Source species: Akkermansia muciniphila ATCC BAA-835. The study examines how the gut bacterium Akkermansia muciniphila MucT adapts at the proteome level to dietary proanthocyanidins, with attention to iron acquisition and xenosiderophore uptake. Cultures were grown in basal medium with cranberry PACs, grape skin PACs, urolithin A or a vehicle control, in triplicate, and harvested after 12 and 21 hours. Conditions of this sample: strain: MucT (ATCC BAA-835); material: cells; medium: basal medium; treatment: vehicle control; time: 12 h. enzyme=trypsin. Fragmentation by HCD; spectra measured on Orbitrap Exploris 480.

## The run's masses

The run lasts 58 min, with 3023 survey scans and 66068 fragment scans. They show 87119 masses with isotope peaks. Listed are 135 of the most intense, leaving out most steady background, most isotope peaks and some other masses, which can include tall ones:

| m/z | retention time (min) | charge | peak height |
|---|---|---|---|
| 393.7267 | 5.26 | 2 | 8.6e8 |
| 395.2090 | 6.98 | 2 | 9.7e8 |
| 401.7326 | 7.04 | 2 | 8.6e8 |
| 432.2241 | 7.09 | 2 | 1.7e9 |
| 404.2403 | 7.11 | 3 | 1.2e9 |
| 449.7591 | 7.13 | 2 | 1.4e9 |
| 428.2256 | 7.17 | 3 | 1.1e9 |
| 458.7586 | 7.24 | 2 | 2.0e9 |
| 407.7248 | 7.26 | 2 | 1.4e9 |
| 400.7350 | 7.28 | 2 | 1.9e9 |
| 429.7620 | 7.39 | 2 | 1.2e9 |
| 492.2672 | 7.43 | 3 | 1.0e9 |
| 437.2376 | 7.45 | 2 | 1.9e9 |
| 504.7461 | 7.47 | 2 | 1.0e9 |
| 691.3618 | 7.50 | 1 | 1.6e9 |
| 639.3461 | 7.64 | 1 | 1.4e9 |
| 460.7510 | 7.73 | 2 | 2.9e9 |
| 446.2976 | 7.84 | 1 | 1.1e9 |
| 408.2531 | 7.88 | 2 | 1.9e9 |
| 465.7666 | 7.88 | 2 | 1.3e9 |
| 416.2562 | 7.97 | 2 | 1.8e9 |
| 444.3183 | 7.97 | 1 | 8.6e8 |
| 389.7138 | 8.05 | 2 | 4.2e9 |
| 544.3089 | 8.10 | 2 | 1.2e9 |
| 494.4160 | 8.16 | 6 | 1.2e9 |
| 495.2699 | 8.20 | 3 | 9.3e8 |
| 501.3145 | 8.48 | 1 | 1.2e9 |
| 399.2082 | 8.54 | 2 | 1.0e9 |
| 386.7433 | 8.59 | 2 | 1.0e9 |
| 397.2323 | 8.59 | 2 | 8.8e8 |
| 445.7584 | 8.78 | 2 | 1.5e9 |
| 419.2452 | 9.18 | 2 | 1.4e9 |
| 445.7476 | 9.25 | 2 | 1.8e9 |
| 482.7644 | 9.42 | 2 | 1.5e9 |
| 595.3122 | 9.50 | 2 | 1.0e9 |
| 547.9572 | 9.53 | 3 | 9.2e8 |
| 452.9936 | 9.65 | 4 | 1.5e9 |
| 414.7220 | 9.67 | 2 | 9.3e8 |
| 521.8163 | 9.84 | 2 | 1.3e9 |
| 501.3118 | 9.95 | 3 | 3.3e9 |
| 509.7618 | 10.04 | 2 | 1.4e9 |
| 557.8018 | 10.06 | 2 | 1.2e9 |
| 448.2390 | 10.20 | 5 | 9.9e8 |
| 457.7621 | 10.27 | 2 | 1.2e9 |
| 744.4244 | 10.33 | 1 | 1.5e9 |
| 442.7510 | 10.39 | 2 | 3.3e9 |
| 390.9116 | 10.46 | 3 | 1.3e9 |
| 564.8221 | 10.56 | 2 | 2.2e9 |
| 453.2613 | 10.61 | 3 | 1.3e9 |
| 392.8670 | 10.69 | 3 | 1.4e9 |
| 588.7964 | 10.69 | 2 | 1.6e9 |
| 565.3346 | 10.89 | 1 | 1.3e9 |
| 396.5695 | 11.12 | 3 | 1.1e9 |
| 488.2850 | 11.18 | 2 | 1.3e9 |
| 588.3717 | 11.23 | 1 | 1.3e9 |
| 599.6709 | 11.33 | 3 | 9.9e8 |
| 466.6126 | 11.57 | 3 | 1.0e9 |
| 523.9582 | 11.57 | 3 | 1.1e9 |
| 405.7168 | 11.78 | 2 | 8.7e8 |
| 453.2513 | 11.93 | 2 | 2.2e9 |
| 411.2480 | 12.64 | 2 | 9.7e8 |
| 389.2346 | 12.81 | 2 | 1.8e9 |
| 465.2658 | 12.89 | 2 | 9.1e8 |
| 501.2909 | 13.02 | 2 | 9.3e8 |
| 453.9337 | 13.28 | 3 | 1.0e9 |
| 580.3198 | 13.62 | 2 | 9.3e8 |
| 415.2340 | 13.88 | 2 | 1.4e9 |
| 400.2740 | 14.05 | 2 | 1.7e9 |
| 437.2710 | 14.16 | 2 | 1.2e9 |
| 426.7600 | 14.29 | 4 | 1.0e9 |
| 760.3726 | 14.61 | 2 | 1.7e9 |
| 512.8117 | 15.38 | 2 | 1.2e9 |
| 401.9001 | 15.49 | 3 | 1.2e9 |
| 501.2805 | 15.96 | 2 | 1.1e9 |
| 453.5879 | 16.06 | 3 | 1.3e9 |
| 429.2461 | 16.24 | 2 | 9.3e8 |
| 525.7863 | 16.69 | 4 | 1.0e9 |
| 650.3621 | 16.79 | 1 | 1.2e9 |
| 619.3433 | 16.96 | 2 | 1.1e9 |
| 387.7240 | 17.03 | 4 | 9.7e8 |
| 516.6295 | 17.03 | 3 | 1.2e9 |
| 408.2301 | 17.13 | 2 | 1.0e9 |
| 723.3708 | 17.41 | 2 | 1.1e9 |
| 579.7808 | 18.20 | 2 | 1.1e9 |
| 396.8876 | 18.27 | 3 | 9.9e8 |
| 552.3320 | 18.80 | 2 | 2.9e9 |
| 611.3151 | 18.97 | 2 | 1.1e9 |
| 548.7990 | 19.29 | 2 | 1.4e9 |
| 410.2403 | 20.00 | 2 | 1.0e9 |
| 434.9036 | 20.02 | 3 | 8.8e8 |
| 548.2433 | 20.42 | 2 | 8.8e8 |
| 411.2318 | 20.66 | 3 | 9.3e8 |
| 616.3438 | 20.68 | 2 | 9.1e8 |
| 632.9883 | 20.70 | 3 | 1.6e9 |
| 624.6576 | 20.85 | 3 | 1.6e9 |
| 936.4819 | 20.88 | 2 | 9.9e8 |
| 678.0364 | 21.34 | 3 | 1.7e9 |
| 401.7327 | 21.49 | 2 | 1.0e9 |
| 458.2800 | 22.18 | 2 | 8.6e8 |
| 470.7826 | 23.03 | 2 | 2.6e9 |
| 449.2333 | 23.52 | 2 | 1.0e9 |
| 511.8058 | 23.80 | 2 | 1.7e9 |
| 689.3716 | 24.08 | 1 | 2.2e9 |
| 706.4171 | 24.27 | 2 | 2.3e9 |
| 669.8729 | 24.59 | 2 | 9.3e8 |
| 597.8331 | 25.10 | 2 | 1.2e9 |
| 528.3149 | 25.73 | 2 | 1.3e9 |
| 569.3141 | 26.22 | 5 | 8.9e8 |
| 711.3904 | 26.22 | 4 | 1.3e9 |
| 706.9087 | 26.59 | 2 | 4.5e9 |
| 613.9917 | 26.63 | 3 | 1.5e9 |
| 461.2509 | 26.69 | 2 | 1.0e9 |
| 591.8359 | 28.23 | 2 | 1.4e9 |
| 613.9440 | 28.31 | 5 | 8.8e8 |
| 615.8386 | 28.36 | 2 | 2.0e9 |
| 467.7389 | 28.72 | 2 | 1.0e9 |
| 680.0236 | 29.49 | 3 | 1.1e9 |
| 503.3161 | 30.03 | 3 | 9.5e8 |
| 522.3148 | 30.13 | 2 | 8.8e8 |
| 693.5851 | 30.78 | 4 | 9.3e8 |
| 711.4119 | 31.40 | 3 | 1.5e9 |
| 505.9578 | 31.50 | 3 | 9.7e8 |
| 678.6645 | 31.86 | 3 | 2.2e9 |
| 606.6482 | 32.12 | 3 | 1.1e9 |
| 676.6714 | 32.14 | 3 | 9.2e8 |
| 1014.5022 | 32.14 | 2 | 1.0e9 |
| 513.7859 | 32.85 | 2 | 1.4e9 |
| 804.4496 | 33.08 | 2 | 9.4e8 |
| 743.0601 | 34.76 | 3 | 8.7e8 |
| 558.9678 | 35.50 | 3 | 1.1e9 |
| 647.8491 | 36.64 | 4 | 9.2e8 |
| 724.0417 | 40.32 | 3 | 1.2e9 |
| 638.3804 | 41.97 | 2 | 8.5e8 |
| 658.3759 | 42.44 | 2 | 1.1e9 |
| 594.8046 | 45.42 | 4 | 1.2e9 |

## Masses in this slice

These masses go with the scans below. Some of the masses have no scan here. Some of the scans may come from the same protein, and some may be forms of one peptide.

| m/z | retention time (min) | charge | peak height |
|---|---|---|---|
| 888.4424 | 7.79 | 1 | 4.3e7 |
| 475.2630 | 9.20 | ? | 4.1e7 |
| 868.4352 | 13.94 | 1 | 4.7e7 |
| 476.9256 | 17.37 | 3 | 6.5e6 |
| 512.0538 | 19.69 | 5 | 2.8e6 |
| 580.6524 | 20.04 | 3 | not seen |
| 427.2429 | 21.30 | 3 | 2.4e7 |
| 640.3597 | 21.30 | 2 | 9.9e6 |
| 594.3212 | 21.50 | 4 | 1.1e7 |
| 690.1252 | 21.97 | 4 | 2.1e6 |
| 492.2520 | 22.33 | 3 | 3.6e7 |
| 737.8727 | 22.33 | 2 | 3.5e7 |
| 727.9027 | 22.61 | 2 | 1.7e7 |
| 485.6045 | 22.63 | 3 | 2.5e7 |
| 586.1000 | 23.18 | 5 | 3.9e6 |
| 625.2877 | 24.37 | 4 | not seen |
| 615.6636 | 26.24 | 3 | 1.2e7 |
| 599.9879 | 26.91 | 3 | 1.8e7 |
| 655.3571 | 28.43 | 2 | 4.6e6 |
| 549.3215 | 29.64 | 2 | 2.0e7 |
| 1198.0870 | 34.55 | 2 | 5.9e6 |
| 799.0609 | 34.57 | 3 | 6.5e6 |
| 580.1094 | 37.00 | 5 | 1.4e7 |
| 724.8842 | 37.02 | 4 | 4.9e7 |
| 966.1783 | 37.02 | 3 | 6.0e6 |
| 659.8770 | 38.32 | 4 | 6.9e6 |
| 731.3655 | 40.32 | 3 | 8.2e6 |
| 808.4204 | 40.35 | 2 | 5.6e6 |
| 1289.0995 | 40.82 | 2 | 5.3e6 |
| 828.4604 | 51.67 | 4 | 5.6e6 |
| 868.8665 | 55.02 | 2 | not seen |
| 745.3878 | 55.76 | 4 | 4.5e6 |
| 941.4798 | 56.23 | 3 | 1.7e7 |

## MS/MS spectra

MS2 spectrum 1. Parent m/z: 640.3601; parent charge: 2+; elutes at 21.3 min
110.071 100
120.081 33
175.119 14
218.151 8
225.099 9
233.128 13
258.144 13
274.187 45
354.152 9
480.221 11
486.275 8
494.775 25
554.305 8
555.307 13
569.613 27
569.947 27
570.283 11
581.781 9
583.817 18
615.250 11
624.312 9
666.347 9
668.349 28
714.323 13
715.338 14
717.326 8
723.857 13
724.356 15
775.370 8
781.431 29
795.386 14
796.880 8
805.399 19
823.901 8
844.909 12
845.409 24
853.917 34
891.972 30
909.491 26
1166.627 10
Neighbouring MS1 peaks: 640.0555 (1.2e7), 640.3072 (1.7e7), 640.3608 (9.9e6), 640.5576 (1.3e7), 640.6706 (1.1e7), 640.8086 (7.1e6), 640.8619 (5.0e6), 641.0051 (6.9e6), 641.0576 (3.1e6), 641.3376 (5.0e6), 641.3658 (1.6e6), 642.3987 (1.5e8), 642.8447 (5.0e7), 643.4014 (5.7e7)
Explained peaks:
imm. H	110.07
y1	175.12
b3	258.14
y4	554.31
y9²⁺	555.31
y10²⁺	583.82
y5	668.35
y6	781.43
y7	909.49
y10	1166.63
Potential peptides: {"IGSLQINHLER": "99%"}
From: Uncharacterized protein (Amuc_2155, B2UPT5)

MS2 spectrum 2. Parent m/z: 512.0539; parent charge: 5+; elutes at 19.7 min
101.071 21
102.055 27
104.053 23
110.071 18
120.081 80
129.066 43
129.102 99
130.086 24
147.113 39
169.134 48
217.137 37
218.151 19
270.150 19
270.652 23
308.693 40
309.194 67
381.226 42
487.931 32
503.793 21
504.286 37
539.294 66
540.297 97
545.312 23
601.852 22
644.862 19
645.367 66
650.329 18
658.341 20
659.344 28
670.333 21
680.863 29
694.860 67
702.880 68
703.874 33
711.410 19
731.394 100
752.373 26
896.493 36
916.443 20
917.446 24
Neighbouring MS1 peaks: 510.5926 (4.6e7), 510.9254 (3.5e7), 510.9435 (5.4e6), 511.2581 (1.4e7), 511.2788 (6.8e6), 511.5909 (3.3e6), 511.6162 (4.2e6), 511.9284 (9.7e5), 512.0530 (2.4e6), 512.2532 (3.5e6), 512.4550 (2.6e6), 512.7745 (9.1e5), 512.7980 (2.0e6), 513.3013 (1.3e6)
Explained peaks:
imm. Q	101.07
imm. E	102.06
imm. M	104.05
imm. H	110.07
imm. F	120.08
y1-H2O	129.10
y1-NH3	130.09
y1	147.11
a2	217.14
y3	381.23
y13²⁺	650.33
y6	670.33
b7	752.37
Potential peptides: {"LMAGHELATEGFAKGQTGSSAMPHK": "60%", "none of these": "40%"}
From: Adenylosuccinate lyase (Amuc_1941, B2UNN8), if the peptide is right

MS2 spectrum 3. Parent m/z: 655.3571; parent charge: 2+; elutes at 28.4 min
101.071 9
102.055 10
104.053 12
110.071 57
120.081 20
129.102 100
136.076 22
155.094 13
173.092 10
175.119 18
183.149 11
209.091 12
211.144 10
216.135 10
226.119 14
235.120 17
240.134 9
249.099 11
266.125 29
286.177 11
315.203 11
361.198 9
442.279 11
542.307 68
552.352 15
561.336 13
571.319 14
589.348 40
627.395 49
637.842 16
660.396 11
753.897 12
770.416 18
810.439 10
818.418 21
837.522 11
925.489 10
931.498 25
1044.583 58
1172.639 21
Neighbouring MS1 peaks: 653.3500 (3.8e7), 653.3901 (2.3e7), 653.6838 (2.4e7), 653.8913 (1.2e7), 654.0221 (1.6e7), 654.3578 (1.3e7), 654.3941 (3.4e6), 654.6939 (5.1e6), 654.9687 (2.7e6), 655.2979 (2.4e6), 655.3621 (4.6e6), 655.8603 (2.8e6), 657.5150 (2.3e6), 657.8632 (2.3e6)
Explained peaks:
imm. Q	101.07
imm. H	110.07
imm. F	120.08
y1	175.12
b2-NH3	249.10
b2	266.13
b3-H2O	361.20
y4	442.28
y5	589.35
y7	818.42
y8	931.50
y9	1044.58
y10	1172.64
Potential peptides: {"HQLINDFPLGR": "99%"}
From: Alkyl hydroperoxide reductase/ Thiol specific antioxidant/ Mal allergen (Amuc_1321, B2UKM2)

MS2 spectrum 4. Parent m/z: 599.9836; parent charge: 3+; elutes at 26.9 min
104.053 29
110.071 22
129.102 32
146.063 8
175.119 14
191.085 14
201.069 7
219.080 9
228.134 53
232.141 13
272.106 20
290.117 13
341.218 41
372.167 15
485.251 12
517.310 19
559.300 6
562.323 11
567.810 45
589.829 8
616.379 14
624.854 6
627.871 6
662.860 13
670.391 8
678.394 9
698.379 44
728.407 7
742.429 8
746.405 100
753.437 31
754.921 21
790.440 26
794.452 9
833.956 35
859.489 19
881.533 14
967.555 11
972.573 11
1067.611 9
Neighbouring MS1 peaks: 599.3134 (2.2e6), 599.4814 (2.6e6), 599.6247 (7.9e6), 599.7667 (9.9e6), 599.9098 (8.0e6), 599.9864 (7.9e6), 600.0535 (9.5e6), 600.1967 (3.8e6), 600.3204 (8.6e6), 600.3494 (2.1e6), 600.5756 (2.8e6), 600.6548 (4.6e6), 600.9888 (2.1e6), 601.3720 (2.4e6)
Explained peaks:
imm. M	104.05
imm. H	110.07
y1	175.12
a2	191.09
b2-H2O	201.07
b2	219.08
y2	232.14
b3-H2O	272.11
b3	290.12
y5	517.31
y10-NH3²⁺	589.83
y6	616.38
y11²⁺	662.86
y12²⁺	698.38
y13-NH3²⁺	746.41
y7	753.44
y13²⁺	754.92
y14²⁺	790.44
y15²⁺	833.96
y8	881.53
y9	1067.61
Potential peptides: {"MSALAEQWKHVTIAGR": "90%"}
From: Adenylosuccinate lyase (Amuc_1941, B2UNN8)

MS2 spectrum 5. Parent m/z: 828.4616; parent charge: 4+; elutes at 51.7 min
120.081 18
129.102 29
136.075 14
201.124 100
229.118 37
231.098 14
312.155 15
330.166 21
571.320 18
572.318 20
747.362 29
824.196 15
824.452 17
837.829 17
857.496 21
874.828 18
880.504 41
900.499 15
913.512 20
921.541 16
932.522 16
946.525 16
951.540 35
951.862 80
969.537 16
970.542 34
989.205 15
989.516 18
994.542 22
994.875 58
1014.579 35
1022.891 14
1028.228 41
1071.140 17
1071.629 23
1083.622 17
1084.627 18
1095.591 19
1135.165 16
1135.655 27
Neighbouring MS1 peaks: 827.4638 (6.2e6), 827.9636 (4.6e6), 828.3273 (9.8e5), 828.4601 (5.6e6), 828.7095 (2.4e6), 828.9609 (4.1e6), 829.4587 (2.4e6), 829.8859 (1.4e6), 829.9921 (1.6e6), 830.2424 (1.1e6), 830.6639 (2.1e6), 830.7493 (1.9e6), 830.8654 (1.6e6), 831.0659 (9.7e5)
Explained peaks:
a2	201.12
b2	229.12
int. TE	231.10
b3-H2O	312.16
b3	330.17
p-NH3⁴⁺	824.20
p-NH3⁴⁺ 13C	824.45
y15²⁺	857.50
y22³⁺	880.50
y23³⁺	913.51
y16²⁺	921.54
y24³⁺	951.54
b25³⁺	970.54
y25³⁺	994.54
y25³⁺ 13C	994.88
y17²⁺	1014.58
y26³⁺	1028.23
y18²⁺	1071.14
y19²⁺	1135.17
Potential peptides: {"DLTENVEQLQIWKSMQIIRDKAVAVLNR": "90%"}
From: Adenylosuccinate lyase (Amuc_1941, B2UNN8)

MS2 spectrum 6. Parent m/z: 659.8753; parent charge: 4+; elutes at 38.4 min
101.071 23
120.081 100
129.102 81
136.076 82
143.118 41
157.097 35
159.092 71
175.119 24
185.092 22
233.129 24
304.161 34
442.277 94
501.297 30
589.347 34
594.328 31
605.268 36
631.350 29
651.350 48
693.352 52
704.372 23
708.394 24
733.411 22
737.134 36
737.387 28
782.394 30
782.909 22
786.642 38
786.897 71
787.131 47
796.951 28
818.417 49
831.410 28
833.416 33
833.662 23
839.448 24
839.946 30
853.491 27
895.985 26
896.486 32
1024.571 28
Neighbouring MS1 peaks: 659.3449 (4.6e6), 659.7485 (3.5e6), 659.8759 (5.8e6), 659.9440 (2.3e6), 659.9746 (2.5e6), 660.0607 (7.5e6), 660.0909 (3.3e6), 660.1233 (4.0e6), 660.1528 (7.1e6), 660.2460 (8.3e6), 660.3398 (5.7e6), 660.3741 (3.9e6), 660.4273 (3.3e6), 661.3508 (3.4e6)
Compared with scan 3, the neutral mass is about 1326.77 Da heavier. Recurring here: scan 3's y1, y4, y5 and y7.
Explained peaks:
imm. Q	101.07
imm. F	120.08
a2	143.12
y1	175.12
y4	442.28
y5	589.35
y6	704.37
y12²⁺	733.41
b14²⁺	796.95
y7	818.42
b15²⁺	853.49
b18²⁺	1024.57
Potential peptides: {"GLFLIDKDGIVRHQLINDFPLGR": "90%"}
From: Alkyl hydroperoxide reductase/ Thiol specific antioxidant/ Mal allergen (Amuc_1321, B2UKM2)

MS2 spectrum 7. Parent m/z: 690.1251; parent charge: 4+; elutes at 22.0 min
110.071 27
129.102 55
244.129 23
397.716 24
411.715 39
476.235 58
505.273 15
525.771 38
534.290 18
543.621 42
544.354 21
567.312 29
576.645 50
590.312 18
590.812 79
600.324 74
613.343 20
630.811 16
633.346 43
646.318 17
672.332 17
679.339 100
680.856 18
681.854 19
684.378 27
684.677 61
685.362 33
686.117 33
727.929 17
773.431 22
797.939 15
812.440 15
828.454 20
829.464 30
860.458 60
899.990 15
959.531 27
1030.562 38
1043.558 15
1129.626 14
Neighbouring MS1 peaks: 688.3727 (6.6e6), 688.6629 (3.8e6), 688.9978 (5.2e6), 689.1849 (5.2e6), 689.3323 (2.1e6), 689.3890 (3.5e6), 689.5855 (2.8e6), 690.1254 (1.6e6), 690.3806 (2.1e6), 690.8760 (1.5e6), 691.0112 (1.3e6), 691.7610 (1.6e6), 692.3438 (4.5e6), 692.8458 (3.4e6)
Explained peaks:
imm. H	110.07
y1-H2O	129.10
b8²⁺	411.72
b9²⁺	476.24
b10²⁺	525.77
b15³⁺	543.62
y5	544.35
b16³⁺	576.65
b17³⁺	600.32
b18³⁺	633.35
b7	685.36
y7	773.43
y15²⁺	797.94
y8	860.46
b17²⁺	899.99
y9	959.53
y10	1030.56
y11	1129.63
Potential peptides: {"GIGRETAHEVIKEHAVAVSNDLRAGK": "90%"}
From: Adenylosuccinate lyase (Amuc_1941, B2UNN8)

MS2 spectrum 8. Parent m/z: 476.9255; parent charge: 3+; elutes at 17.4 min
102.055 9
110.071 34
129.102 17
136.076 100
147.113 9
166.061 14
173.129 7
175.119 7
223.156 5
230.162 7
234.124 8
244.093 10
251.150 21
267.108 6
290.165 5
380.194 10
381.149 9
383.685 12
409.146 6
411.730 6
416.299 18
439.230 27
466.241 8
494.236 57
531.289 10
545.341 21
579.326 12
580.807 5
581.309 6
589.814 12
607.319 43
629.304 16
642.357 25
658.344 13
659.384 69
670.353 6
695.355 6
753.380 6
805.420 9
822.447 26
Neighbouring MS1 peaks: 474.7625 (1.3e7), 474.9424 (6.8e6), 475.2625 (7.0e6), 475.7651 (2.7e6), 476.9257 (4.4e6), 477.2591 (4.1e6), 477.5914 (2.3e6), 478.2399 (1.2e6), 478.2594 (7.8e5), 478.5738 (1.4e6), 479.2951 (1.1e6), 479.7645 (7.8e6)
Explained peaks:
imm. E	102.06
imm. H	110.07
y1-H2O	129.10
imm. Y	136.08
y1	147.11
a2	223.16
int. EN	244.09
b2	251.15
int. HE	267.11
b3	380.19
int. HEN	381.15
y6²⁺	411.73
y3	416.30
y10³⁺	439.23
a4	466.24
b4	494.24
y4	545.34
a5	579.33
y9-H2O²⁺	580.81
y9-H2O²⁺ 13C	581.31
y9²⁺	589.81
b5	607.32
y5-NH3	642.36
y10²⁺	658.34
y5	659.38
y6-NH3	805.42
y6	822.45
Potential peptides: {"IHENIYNELRK": "99%"}
From: Uncharacterized protein (Amuc_2155, B2UPT5)

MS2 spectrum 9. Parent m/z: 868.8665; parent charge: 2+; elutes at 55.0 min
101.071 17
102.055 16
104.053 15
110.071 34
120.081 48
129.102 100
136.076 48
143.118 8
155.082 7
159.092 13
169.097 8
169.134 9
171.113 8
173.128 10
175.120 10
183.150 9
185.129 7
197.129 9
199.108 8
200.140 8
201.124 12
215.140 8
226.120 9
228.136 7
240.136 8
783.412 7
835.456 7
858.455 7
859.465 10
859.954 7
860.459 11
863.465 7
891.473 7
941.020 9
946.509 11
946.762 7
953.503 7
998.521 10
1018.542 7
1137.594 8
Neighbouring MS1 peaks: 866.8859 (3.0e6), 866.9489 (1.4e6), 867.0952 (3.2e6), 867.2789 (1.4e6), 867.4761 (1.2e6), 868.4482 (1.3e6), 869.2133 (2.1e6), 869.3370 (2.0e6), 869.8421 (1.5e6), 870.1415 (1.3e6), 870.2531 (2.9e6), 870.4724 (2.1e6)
Explained peaks:
a1	101.07
imm. H	110.07
y1-H2O	129.10
Potential peptides: {"QDCCGCHACVTICPRK": "60%", "none of these": "40%"}
From: 4Fe-4S ferredoxin-type domain-containing protein (CXU22_05170, A0A2N8HDL0), if the peptide is right

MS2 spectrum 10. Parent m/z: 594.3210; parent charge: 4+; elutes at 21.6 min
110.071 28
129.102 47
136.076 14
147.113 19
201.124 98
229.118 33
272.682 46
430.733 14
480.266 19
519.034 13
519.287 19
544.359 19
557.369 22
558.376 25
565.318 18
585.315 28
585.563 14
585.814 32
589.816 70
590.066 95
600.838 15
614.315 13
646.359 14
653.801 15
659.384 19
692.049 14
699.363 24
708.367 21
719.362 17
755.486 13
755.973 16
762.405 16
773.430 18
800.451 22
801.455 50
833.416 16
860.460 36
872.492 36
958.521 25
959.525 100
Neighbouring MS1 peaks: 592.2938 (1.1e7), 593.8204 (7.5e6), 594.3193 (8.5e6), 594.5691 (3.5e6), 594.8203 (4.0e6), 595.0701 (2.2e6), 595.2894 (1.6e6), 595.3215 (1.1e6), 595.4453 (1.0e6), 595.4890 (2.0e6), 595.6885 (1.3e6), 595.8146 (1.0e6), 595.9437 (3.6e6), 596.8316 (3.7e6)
Relative to scan 7, the neutral mass is about 383.22 Da lighter. The peaks in common include scan 7's y5, y7, y8 and y9. Moved by the same mass, divided by the ion's charge: that scan's b17²⁺ to 708.37 (b13²⁺ here).
Explained peaks:
imm. H	110.07
y1-H2O	129.10
y1	147.11
int. EV-CO	201.12
int. EV	229.12
y5²⁺	272.68
y8²⁺	430.73
y9²⁺	480.27
y19⁴⁺	519.03
y19⁴⁺ 13C	519.29
y5	544.36
y11²⁺	565.32
p-H2O⁴⁺	589.82
p-NH3⁴⁺	590.07
y12²⁺	600.84
b11-H2O²⁺	614.32
y6	659.38
b13-H2O²⁺	699.36
b13²⁺	708.37
y7	773.43
y8	860.46
y9	959.53
Potential peptides: {"ETAHEVIKEHAVAVSNDLRAGK": "90%"}
From: Adenylosuccinate lyase (Amuc_1941, B2UNN8)

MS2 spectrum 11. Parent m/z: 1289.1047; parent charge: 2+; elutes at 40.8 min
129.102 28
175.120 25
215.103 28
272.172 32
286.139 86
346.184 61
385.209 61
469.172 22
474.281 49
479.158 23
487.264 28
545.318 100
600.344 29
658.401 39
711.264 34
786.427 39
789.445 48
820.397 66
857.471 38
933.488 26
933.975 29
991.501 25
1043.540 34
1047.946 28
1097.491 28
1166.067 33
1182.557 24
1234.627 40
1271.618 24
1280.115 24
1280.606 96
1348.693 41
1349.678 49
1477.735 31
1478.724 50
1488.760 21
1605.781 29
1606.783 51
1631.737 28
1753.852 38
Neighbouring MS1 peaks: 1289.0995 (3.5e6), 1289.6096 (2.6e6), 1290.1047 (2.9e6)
Explained peaks:
y1	175.12
b2	215.10
y2	272.17
b3	286.14
b4	385.21
y4	487.26
y5	600.34
y6	786.43
y7	857.47
y8	1043.54
Potential peptides: {"DVAVVGCSTDSEFSHWAWINTPR": "90%"}
From: Alkyl hydroperoxide reductase/ Thiol specific antioxidant/ Mal allergen (Amuc_1321, B2UKM2)
Probably co-isolated: MDSYVDLFQENGGSMIMIAKGNR, charge 2, m/z 1288.60; its peaks: y3 346.18, y4 474.28, y5 545.32, y6 658.40, b6 711.26, y7 789.45, y13 1348.69, y14 1477.74, y15 1605.78

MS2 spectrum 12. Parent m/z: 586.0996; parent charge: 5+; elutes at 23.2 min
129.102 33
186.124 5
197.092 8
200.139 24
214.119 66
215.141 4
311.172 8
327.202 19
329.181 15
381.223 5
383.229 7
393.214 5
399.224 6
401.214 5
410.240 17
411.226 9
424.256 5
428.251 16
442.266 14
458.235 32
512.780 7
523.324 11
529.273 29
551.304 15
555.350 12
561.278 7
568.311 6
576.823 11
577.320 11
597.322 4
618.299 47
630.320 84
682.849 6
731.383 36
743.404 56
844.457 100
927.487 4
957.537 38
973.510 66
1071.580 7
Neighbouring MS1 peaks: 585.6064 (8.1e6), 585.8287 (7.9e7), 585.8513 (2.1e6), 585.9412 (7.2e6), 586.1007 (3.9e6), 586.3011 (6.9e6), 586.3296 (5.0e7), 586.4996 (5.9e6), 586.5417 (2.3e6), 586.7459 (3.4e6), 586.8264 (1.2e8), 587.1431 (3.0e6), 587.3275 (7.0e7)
Explained peaks:
y1-H2O	129.10
b3²⁺	186.12
b2	215.14
y3	381.22
b11²⁺	597.32
Potential peptides: {"TLRLMAGHELATEGFAKGQTGSSAMPHK": "60%", "none of these": "40%"}
From: Adenylosuccinate lyase (Amuc_1941, B2UNN8), if the peptide is right
Probably co-isolated: VNLTITAGPER, charge 2, m/z 585.83; its peaks: b2 214.12, b3 327.20, y3 401.21, b4 428.25, y4 458.24, y5 529.27, y6 630.32, y7 743.40, y8 844.46, y9 957.54, y10 1071.58

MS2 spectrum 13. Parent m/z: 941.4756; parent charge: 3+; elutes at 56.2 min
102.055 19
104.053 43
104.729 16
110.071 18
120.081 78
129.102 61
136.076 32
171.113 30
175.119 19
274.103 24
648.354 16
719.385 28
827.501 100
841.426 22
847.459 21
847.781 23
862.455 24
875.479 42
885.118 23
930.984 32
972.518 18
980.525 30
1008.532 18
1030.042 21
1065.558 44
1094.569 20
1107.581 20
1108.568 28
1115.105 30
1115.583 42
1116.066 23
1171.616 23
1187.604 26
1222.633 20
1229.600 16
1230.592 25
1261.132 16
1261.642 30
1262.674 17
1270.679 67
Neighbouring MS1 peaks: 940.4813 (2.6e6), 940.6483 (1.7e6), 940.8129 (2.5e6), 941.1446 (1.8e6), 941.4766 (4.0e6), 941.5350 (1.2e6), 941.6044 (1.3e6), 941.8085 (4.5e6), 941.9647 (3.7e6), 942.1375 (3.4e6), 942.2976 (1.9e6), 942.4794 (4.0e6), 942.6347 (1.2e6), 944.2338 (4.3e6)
Explained peaks:
imm. E	102.06
imm. M	104.05
imm. H	110.07
imm. F	120.08
imm. Y	136.08
b2	171.11
y1	175.12
y15²⁺	862.46
y16²⁺	930.98
y17²⁺	980.53
y19²⁺	1094.57
y9-H2O	1108.57
y21²⁺	1187.60
y10-NH3	1222.63
y22²⁺	1261.13
y22²⁺ 13C	1261.64
Potential peptides: {"VAMFGEDIVHGLGAWISLMDRYSVR": "90%"}
From: Adenylosuccinate lyase (Amuc_1941, B2UNN8)
Probably co-isolated: SDAAPAFGGIENVPTTAITMGVATIMGAR, charge 3, m/z 940.48; its peaks: b3 274.10, y6 648.35, y7 719.39, y9 875.48

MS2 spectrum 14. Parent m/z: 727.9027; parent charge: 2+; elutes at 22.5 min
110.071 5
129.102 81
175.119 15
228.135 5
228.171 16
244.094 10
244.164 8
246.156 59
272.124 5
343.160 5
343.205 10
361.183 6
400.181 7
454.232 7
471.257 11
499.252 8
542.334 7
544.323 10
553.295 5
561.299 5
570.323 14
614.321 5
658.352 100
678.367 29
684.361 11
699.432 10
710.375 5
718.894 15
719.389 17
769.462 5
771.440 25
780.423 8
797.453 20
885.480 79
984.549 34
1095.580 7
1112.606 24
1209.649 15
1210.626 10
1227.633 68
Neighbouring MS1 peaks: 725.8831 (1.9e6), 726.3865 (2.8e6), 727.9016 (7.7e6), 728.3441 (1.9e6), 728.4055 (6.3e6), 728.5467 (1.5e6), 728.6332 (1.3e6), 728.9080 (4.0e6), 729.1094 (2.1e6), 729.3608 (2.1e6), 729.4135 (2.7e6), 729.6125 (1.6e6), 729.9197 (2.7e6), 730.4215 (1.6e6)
Explained peaks:
y1	175.12
int. QV	228.14
b2	228.17
int. DQ	244.09
y2	246.16
int. DQV	343.16
y3	361.18
b4-NH3	454.23
b4	471.26
a5	542.33
b5-NH3	553.30
y5	561.30
b5	570.32
y11²⁺	614.32
y6	658.35
y12²⁺	678.37
b6	684.36
p-H2O²⁺	718.89
p-NH3²⁺	719.39
a7	769.46
y7	771.44
b7-NH3	780.42
b7	797.45
y8	885.48
y9	984.55
y10-NH3	1095.58
y10	1112.61
b11	1209.65
y11	1227.63
Potential peptides: {"VKDQVNLPSIDAR": "99%"}
From: Adenylosuccinate lyase (Amuc_1941, B2UNN8)

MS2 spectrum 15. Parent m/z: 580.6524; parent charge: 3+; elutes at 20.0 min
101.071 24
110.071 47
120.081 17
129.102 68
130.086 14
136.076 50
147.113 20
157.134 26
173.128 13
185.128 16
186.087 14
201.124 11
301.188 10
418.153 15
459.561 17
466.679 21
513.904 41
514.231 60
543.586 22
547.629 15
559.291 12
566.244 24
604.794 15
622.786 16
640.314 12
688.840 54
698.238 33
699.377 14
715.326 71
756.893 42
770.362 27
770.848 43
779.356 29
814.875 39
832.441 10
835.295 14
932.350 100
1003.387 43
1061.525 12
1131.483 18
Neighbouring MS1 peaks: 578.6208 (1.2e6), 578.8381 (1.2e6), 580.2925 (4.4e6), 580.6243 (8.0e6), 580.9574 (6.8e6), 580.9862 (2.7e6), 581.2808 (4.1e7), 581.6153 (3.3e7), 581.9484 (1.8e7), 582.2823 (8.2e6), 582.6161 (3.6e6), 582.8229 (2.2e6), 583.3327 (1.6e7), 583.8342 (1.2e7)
Explained peaks:
imm. Q	101.07
y14³⁺	547.63
y12²⁺	699.38
y13²⁺	756.89
Potential peptides: {"VKDQVNLPSIDARER": "60%", "none of these": "40%"}
From: Adenylosuccinate lyase (Amuc_1941, B2UNN8), if the peptide is right

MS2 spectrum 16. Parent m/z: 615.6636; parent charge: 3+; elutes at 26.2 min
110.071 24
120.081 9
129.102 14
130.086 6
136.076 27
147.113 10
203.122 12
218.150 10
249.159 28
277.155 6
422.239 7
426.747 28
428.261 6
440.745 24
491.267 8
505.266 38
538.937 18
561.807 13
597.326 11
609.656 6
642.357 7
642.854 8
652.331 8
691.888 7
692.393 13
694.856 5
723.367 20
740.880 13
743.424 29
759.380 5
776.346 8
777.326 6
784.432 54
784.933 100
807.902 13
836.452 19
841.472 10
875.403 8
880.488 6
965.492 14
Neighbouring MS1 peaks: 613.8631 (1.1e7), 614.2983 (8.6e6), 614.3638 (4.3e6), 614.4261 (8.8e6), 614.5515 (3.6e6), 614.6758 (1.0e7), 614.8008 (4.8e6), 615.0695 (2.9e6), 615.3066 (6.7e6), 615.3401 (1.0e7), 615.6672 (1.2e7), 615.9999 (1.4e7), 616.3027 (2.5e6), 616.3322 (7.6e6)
Explained peaks:
imm. H	110.07
imm. F	120.08
y1-H2O	129.10
y1-NH3	130.09
y1	147.11
y2	218.15
y4	422.24
b8²⁺	440.75
b9²⁺	505.27
b10²⁺	561.81
b11²⁺	597.33
p-H2O³⁺	609.66
y6	652.33
y7	723.37
b14²⁺	740.88
b7	743.42
y8	836.45
b8	880.49
y9	965.49
Potential peptides: {"TLRLMAGHELATEGFAK": "99%"}
From: Adenylosuccinate lyase (Amuc_1941, B2UNN8)

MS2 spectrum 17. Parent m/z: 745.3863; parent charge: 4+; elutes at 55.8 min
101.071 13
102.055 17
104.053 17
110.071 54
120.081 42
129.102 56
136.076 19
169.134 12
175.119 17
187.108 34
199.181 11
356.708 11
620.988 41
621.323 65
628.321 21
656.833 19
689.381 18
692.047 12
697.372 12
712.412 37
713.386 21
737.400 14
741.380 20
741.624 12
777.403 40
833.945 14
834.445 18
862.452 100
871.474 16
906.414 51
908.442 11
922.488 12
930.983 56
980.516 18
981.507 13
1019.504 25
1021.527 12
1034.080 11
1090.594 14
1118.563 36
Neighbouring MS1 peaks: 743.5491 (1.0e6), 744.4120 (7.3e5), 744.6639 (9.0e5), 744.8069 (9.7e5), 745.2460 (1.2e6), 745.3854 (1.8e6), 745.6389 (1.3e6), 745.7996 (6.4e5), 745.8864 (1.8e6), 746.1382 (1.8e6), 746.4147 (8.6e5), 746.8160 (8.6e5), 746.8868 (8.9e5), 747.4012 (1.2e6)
Relative to scan 13, this peptide measures about 156.11 Da heavier. Shared peaks include that scan's y1, y15²⁺, y16²⁺ and y17²⁺.
Explained peaks:
imm. E	102.06
imm. M	104.05
imm. H	110.07
b2-NH3²⁺	120.08
imm. Y	136.08
y1	175.12
int. SV	187.11
y16³⁺	620.99
y16³⁺ 13C	621.32
b11²⁺	628.32
b12²⁺	656.83
b15²⁺	777.40
y14²⁺	833.95
y14²⁺ 13C	834.45
y15²⁺	862.45
b8	906.41
y24³⁺	908.44
y16²⁺	930.98
y17²⁺	980.52
b9	1019.50
y8-H2O	1021.53
b10	1118.56
Potential peptides: {"RVAMFGEDIVHGLGAWISLMDRYSVR": "90%"}
From: Adenylosuccinate lyase (Amuc_1941, B2UNN8)

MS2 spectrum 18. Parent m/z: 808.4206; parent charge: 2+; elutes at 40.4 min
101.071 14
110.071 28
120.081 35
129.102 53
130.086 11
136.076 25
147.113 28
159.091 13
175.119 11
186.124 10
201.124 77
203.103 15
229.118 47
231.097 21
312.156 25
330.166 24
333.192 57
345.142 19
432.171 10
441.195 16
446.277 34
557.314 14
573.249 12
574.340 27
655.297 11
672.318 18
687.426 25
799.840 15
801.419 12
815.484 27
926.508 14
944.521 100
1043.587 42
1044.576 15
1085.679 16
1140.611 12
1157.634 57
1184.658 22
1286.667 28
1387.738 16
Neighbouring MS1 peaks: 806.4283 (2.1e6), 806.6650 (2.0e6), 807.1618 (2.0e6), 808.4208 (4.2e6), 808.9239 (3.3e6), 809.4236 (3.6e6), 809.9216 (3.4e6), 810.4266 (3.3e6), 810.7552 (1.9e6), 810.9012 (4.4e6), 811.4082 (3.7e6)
Explained peaks:
imm. Q	101.07
y1-H2O	129.10
y1-NH3	130.09
y1	147.11
imm. W	159.09
a2	201.12
int. TE-CO	203.10
b2	229.12
int. TE	231.10
b3-H2O	312.16
b3	330.17
y2	333.19
int. TEN	345.14
b4-H2O	441.20
y3	446.28
y4-NH3	557.31
b5	573.25
y4	574.34
b6-NH3	655.30
b6	672.32
y5	687.43
y6	815.48
y7-H2O	926.51
y7	944.52
y8	1043.59
y9-NH3	1140.61
y9	1157.63
y10	1286.67
y11	1387.74
Potential peptides: {"DLTENVEQLQIWK": "99%"}
From: Adenylosuccinate lyase (Amuc_1941, B2UNN8)

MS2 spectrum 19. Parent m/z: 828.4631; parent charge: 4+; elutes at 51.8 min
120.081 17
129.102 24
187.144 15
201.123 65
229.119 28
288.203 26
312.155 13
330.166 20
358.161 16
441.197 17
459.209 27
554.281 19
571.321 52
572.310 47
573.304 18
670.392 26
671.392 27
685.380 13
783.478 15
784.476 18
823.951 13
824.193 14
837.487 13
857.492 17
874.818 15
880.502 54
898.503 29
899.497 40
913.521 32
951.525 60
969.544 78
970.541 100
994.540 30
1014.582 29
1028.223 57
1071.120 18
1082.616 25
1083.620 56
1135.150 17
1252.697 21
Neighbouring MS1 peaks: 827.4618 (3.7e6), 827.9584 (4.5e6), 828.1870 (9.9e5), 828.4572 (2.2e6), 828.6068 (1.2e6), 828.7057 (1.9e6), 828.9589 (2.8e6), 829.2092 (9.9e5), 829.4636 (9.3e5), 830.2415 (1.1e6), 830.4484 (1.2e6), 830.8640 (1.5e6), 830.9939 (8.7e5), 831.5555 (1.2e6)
Same precursor as scan 5 and at about the same time. The peaks in common include scan 5's y17²⁺, y18²⁺, y19²⁺, y22³⁺, y23³⁺, y24³⁺, y25³⁺ and y26³⁺.
Explained peaks:
a2	201.12
b2	229.12
b3-H2O	312.16
b3	330.17
b4-H2O	441.20
b4	459.21
p-H2O⁴⁺	823.95
p-NH3⁴⁺	824.19
y21³⁺	837.49
y15²⁺	857.49
y22³⁺	880.50
y23³⁺	913.52
y24³⁺	951.53
y25³⁺	994.54
y17²⁺	1014.58
y26³⁺	1028.22
y18²⁺	1071.12
y19²⁺	1135.15
Potential peptides: {"DLTENVEQLQIWKSMQIIRDKAVAVLNR": "90%"}
From: Adenylosuccinate lyase (Amuc_1941, B2UNN8)
Probably co-isolated: TLDELIADIVPADIR, charge 2, m/z 827.46; its peaks: y2 288.20, y5 571.32, y6 670.39, b6 685.38, y8 898.50, y10 1082.62

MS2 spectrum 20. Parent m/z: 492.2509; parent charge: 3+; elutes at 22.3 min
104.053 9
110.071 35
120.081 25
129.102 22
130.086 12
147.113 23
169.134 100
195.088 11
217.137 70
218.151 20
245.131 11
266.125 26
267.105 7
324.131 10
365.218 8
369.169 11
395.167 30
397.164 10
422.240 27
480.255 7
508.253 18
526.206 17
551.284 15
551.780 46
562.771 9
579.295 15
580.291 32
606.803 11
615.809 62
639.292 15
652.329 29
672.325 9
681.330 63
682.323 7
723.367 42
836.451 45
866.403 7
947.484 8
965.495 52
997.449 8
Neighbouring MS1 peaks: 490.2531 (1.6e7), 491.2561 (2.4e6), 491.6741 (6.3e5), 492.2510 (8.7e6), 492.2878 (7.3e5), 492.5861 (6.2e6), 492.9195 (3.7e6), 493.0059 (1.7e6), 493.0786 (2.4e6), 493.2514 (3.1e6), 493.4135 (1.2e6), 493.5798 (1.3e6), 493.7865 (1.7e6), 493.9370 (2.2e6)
Relative to scan 16, this peptide measures about 370.24 Da lighter. Shared peaks include scan 16's y1, y2, y4, y6, y7, y8 and y9.
Explained peaks:
imm. M	104.05
imm. H	110.07
imm. F	120.08
y1-H2O	129.10
y1-NH3	130.09
y1	147.11
int. GH	195.09
a2	217.14
y2	218.15
b2	245.13
int. AGH	266.13
int. GHE	324.13
y3	365.22
int. AGHE	395.17
int. MAGH	397.16
y4	422.24
y5	551.28
y10²⁺	551.78
y11²⁺	580.29
y12-H2O²⁺	606.80
y12²⁺	615.81
b6	639.29
y6	652.33
y13-H2O²⁺	672.33
y13²⁺	681.33
y7	723.37
y8	836.45
y9-H2O	947.48
y9	965.50
Potential peptides: {"LMAGHELATEGFAK": "99%"}
From: Adenylosuccinate lyase (Amuc_1941, B2UNN8)

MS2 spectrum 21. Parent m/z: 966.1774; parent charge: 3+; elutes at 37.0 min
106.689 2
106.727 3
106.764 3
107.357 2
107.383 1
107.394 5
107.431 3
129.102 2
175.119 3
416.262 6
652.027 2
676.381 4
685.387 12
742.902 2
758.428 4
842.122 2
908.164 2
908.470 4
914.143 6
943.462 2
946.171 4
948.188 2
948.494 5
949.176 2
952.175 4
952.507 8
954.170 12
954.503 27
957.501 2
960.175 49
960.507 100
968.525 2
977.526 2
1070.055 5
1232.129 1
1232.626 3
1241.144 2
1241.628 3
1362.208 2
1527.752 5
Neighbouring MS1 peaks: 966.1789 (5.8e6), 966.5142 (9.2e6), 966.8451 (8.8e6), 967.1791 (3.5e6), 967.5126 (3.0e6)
Explained peaks:
y1	175.12
y3	416.26
y12-H2O²⁺	676.38
y12²⁺	685.39
y13²⁺	742.90
y6	758.43
b8	943.46
p-H2O³⁺	960.18
p-NH3³⁺	960.51
y8-H2O	968.53
y17²⁺	977.53
b19²⁺	1070.06
b22-H2O²⁺	1232.13
b22-NH3²⁺	1232.63
b22²⁺	1241.14
b13	1527.75
Potential peptides: {"IMENNLLDRLAEDGRLGIDRADLQR": "90%"}
From: Adenylosuccinate lyase (Amuc_1941, B2UNN8)

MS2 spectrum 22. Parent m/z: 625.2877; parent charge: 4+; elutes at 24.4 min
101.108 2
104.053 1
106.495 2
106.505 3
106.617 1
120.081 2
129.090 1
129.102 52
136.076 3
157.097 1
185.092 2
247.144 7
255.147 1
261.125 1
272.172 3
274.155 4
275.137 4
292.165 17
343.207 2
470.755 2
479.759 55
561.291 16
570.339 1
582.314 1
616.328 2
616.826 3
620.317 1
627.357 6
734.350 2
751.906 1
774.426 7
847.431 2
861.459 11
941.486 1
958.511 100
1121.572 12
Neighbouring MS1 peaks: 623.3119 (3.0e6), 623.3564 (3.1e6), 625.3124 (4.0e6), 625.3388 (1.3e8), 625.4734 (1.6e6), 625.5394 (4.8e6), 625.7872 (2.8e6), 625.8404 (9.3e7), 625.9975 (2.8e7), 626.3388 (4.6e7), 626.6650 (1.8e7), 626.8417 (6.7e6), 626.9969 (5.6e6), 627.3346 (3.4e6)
Explained peaks: -
Potential peptides: unassigned
Part of the spectrum fits: KYPSFGNLAPR, charge 2, m/z 625.34; its peaks: y2 272.17, b2 292.17, y3 343.21, y5 570.34, y6 627.36, y7 774.43, y8 861.46, y9 958.51, y10 1121.57

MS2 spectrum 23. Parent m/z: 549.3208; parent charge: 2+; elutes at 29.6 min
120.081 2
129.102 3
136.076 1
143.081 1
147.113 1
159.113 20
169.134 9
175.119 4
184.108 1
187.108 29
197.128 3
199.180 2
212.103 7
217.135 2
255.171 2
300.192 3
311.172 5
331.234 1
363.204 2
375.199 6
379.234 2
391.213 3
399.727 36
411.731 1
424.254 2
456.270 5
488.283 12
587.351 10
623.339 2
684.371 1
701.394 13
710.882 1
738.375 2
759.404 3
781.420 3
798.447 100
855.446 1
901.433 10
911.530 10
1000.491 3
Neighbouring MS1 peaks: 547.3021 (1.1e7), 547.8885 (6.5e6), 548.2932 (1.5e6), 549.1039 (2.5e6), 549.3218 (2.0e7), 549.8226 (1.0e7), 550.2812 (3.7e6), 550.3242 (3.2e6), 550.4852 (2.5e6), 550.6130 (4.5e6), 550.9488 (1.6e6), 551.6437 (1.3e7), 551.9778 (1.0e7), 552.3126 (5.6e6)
Explained peaks:
a2	159.11
y1	175.12
int. PN-CO	184.11
b2	187.11
int. PN	212.10
b3	300.19
int. PNV	311.17
y3	375.20
b4-H2O	379.23
y7-NH3²⁺	391.21
y7²⁺	399.73
int. VIPN	424.25
y8²⁺	456.27
y4	488.28
y5	587.35
y6-NH3	684.37
y6	701.39
y7-NH3	781.42
y7	798.45
y8	911.53
Potential peptides: {"SVIPNVLAER": "99%"}
From: Adenylosuccinate lyase (Amuc_1941, B2UNN8)

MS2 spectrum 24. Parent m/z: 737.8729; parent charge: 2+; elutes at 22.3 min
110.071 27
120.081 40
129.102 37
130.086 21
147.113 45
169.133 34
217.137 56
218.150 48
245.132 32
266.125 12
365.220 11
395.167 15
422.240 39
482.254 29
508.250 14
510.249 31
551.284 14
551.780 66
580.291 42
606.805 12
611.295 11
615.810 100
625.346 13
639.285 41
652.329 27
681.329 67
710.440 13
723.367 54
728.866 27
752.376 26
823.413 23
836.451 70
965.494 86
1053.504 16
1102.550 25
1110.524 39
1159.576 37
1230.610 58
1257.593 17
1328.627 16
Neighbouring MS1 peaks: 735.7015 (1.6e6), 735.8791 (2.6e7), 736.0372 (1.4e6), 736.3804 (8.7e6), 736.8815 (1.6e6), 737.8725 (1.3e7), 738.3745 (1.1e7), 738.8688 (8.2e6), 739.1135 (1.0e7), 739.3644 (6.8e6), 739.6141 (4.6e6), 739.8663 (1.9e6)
The same neutral mass as scan 20, at another charge and at about the same time. Recurring here: that scan's y6, y7, y8, y9, y10²⁺, y11²⁺, y12²⁺ and y13²⁺.
Explained peaks:
imm. H	110.07
imm. F	120.08
y1-H2O	129.10
y1-NH3	130.09
y1	147.11
a2	217.14
y2	218.15
b2	245.13
int. AGH	266.13
y3	365.22
int. AGHE	395.17
y4	422.24
a5	482.25
b5	510.25
y5	551.28
y10²⁺	551.78
y11²⁺	580.29
y12-H2O²⁺	606.81
a6	611.30
y12²⁺	615.81
b6	639.29
y6	652.33
y13²⁺	681.33
y7	723.37
p-H2O²⁺	728.87
b7	752.38
b8	823.41
y8	836.45
y9	965.49
b10	1053.50
y10	1102.55
b11	1110.52
y11	1159.58
y12	1230.61
b12	1257.59
b13	1328.63
Potential peptides: {"LMAGHELATEGFAK": "99%"}
From: Adenylosuccinate lyase (Amuc_1941, B2UNN8)

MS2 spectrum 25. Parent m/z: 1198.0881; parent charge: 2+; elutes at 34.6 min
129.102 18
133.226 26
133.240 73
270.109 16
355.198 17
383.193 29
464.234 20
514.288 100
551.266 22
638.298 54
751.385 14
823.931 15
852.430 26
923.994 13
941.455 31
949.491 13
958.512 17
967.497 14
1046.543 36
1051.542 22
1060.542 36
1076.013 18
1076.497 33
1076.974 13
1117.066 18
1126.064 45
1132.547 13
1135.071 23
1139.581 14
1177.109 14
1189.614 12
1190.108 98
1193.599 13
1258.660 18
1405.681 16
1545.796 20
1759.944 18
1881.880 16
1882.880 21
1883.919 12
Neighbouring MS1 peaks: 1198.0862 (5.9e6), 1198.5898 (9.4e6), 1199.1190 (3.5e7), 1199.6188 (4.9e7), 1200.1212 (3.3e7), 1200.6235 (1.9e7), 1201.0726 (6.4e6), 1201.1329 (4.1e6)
Explained peaks:
int. PDG	270.11
int. PGDI	383.19
y5	514.29
b17²⁺	941.46
b9	1046.54
b20²⁺	1076.01
b21²⁺	1132.55
b10	1193.60
b12	1405.68
b17	1881.88
b17 13C	1882.88
Potential peptides: {"SMVKEVTDRFPDGAGYQPGDIL": "90%"}
From: Adenylosuccinate lyase (Amuc_1941, B2UNN8)

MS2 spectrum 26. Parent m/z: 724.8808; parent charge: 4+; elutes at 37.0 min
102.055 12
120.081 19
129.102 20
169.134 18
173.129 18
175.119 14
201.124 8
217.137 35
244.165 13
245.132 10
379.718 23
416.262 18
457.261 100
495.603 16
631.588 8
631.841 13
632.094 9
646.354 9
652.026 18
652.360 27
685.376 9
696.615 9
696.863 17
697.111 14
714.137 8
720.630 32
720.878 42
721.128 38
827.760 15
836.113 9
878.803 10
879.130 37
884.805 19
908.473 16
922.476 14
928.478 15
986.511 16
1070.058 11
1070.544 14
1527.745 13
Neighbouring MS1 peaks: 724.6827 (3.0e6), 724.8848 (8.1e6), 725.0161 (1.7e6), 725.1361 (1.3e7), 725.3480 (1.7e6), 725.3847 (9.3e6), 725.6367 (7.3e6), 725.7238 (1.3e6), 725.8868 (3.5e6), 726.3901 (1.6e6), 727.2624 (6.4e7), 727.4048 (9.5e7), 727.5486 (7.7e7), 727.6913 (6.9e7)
Same neutral mass as scan 21, at another charge and at about the same time. Recurring here: scan 21's b13, b19²⁺, y1 and y3.
Explained peaks:
imm. E	102.06
y1	175.12
a2	217.14
b2	245.13
y6²⁺	379.72
y3	416.26
y12³⁺	457.26
y13³⁺	495.60
y22⁴⁺	631.59
y22⁴⁺ 13C	631.84
y22⁴⁺ 13C2	632.09
y17³⁺	652.03
y17³⁺ 13C	652.36
y24⁴⁺	696.62
y24⁴⁺ 13C	696.86
y24⁴⁺ 13C2	697.11
p-NH3⁴⁺	720.63
p-NH3⁴⁺ 13C	720.88
p-NH3⁴⁺ 13C2	721.13
b22³⁺	827.76
y23³⁺	884.81
y24³⁺	928.48
b19²⁺	1070.06
b13	1527.75
Potential peptides: {"IMENNLLDRLAEDGRLGIDRADLQR": "90%"}
From: Adenylosuccinate lyase (Amuc_1941, B2UNN8)

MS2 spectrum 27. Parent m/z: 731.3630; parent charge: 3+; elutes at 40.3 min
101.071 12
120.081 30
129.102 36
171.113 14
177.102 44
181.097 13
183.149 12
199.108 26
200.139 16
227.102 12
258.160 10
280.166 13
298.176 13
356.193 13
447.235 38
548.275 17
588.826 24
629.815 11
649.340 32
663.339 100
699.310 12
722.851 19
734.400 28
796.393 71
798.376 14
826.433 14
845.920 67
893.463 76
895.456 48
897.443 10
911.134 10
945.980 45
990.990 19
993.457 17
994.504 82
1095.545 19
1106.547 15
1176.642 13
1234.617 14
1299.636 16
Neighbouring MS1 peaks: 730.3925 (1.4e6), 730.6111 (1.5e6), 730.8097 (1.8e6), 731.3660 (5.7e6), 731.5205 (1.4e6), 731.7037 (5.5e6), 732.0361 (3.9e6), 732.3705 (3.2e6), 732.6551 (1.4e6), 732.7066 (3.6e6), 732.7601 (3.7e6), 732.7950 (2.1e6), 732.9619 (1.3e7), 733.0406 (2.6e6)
Explained peaks: -
Potential peptides: no reliable match

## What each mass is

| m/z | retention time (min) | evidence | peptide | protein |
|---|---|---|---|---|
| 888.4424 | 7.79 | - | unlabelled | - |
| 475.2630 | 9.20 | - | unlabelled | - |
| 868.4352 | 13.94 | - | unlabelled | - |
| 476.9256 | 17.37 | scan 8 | IHENIYNELRK | Uncharacterized protein (B2UPT5) |
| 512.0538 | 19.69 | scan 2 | LMAGHELATEGFAKGQTGSSAMPHK (uncertain) | Adenylosuccinate lyase (B2UNN8), if the peptide is right |
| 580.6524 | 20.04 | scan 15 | VKDQVNLPSIDARER (uncertain) | Adenylosuccinate lyase (B2UNN8), if the peptide is right |
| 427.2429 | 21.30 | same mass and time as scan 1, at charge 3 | IGSLQINHLER | Uncharacterized protein (B2UPT5) |
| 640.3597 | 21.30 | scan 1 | IGSLQINHLER | Uncharacterized protein (B2UPT5) |
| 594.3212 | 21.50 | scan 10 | ETAHEVIKEHAVAVSNDLRAGK | Adenylosuccinate lyase (B2UNN8) |
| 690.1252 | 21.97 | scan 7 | GIGRETAHEVIKEHAVAVSNDLRAGK | Adenylosuccinate lyase (B2UNN8) |
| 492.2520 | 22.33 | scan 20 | LMAGHELATEGFAK | Adenylosuccinate lyase (B2UNN8) |
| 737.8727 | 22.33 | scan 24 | LMAGHELATEGFAK | Adenylosuccinate lyase (B2UNN8) |
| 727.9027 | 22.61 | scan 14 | VKDQVNLPSIDAR | Adenylosuccinate lyase (B2UNN8) |
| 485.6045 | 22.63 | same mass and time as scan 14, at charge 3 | VKDQVNLPSIDAR | Adenylosuccinate lyase (B2UNN8) |
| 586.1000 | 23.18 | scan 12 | TLRLMAGHELATEGFAKGQTGSSAMPHK (uncertain) | Adenylosuccinate lyase (B2UNN8), if the peptide is right |
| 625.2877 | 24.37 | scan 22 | unlabelled | - |
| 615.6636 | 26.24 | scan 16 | TLRLMAGHELATEGFAK | Adenylosuccinate lyase (B2UNN8) |
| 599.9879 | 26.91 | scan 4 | MSALAEQWKHVTIAGR | Adenylosuccinate lyase (B2UNN8) |
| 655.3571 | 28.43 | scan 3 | HQLINDFPLGR | Alkyl hydroperoxide reductase/ Thiol specific antioxidant/ Mal allergen (B2UKM2) |
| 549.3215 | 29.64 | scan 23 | SVIPNVLAER | Adenylosuccinate lyase (B2UNN8) |
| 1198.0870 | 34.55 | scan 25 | SMVKEVTDRFPDGAGYQPGDIL | Adenylosuccinate lyase (B2UNN8) |
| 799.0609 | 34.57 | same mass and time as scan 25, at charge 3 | SMVKEVTDRFPDGAGYQPGDIL | Adenylosuccinate lyase (B2UNN8) |
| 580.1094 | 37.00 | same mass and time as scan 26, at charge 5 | IMENNLLDRLAEDGRLGIDRADLQR | Adenylosuccinate lyase (B2UNN8) |
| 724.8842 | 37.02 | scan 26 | IMENNLLDRLAEDGRLGIDRADLQR | Adenylosuccinate lyase (B2UNN8) |
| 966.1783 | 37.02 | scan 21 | IMENNLLDRLAEDGRLGIDRADLQR | Adenylosuccinate lyase (B2UNN8) |
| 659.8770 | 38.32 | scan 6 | GLFLIDKDGIVRHQLINDFPLGR | Alkyl hydroperoxide reductase/ Thiol specific antioxidant/ Mal allergen (B2UKM2) |
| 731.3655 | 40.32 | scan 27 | unlabelled | - |
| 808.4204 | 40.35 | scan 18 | DLTENVEQLQIWK | Adenylosuccinate lyase (B2UNN8) |
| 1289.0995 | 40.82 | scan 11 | DVAVVGCSTDSEFSHWAWINTPR | Alkyl hydroperoxide reductase/ Thiol specific antioxidant/ Mal allergen (B2UKM2) |
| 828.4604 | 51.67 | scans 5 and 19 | DLTENVEQLQIWKSMQIIRDKAVAVLNR | Adenylosuccinate lyase (B2UNN8) |
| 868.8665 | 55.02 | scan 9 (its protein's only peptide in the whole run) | QDCCGCHACVTICPRK (uncertain) | 4Fe-4S ferredoxin-type domain-containing protein (A0A2N8HDL0), if the peptide is right (rests on one peptide) |
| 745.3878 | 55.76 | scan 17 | RVAMFGEDIVHGLGAWISLMDRYSVR | Adenylosuccinate lyase (B2UNN8) |
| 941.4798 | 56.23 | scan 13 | VAMFGEDIVHGLGAWISLMDRYSVR | Adenylosuccinate lyase (B2UNN8) |

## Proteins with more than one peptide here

- Scans 1 and 8: 2 peptides of Uncharacterized protein (Amuc_2155, B2UPT5). These scans cover residues 185-195 and 211-221 of its 228 residues.
- Scans 3, 6 and 11: 3 peptides of Alkyl hydroperoxide reductase/ Thiol specific antioxidant/ Mal allergen (Amuc_1321, B2UKM2). These scans cover residues 67-89 and 139-161 of its 207 residues.
- Scans 4, 5, 7, 10, 13, 14, 16, 17, 18, 19, 20, 21, 23, 24, 25 and 26: 13 peptides of Adenylosuccinate lyase (Amuc_1941, B2UNN8). These scans cover residues 2-11, 59-71, 103-146, 160-185, 257-273, 382-432 and 453-474 of its 474 residues. Scans 2, 12 and 15 may belong here too.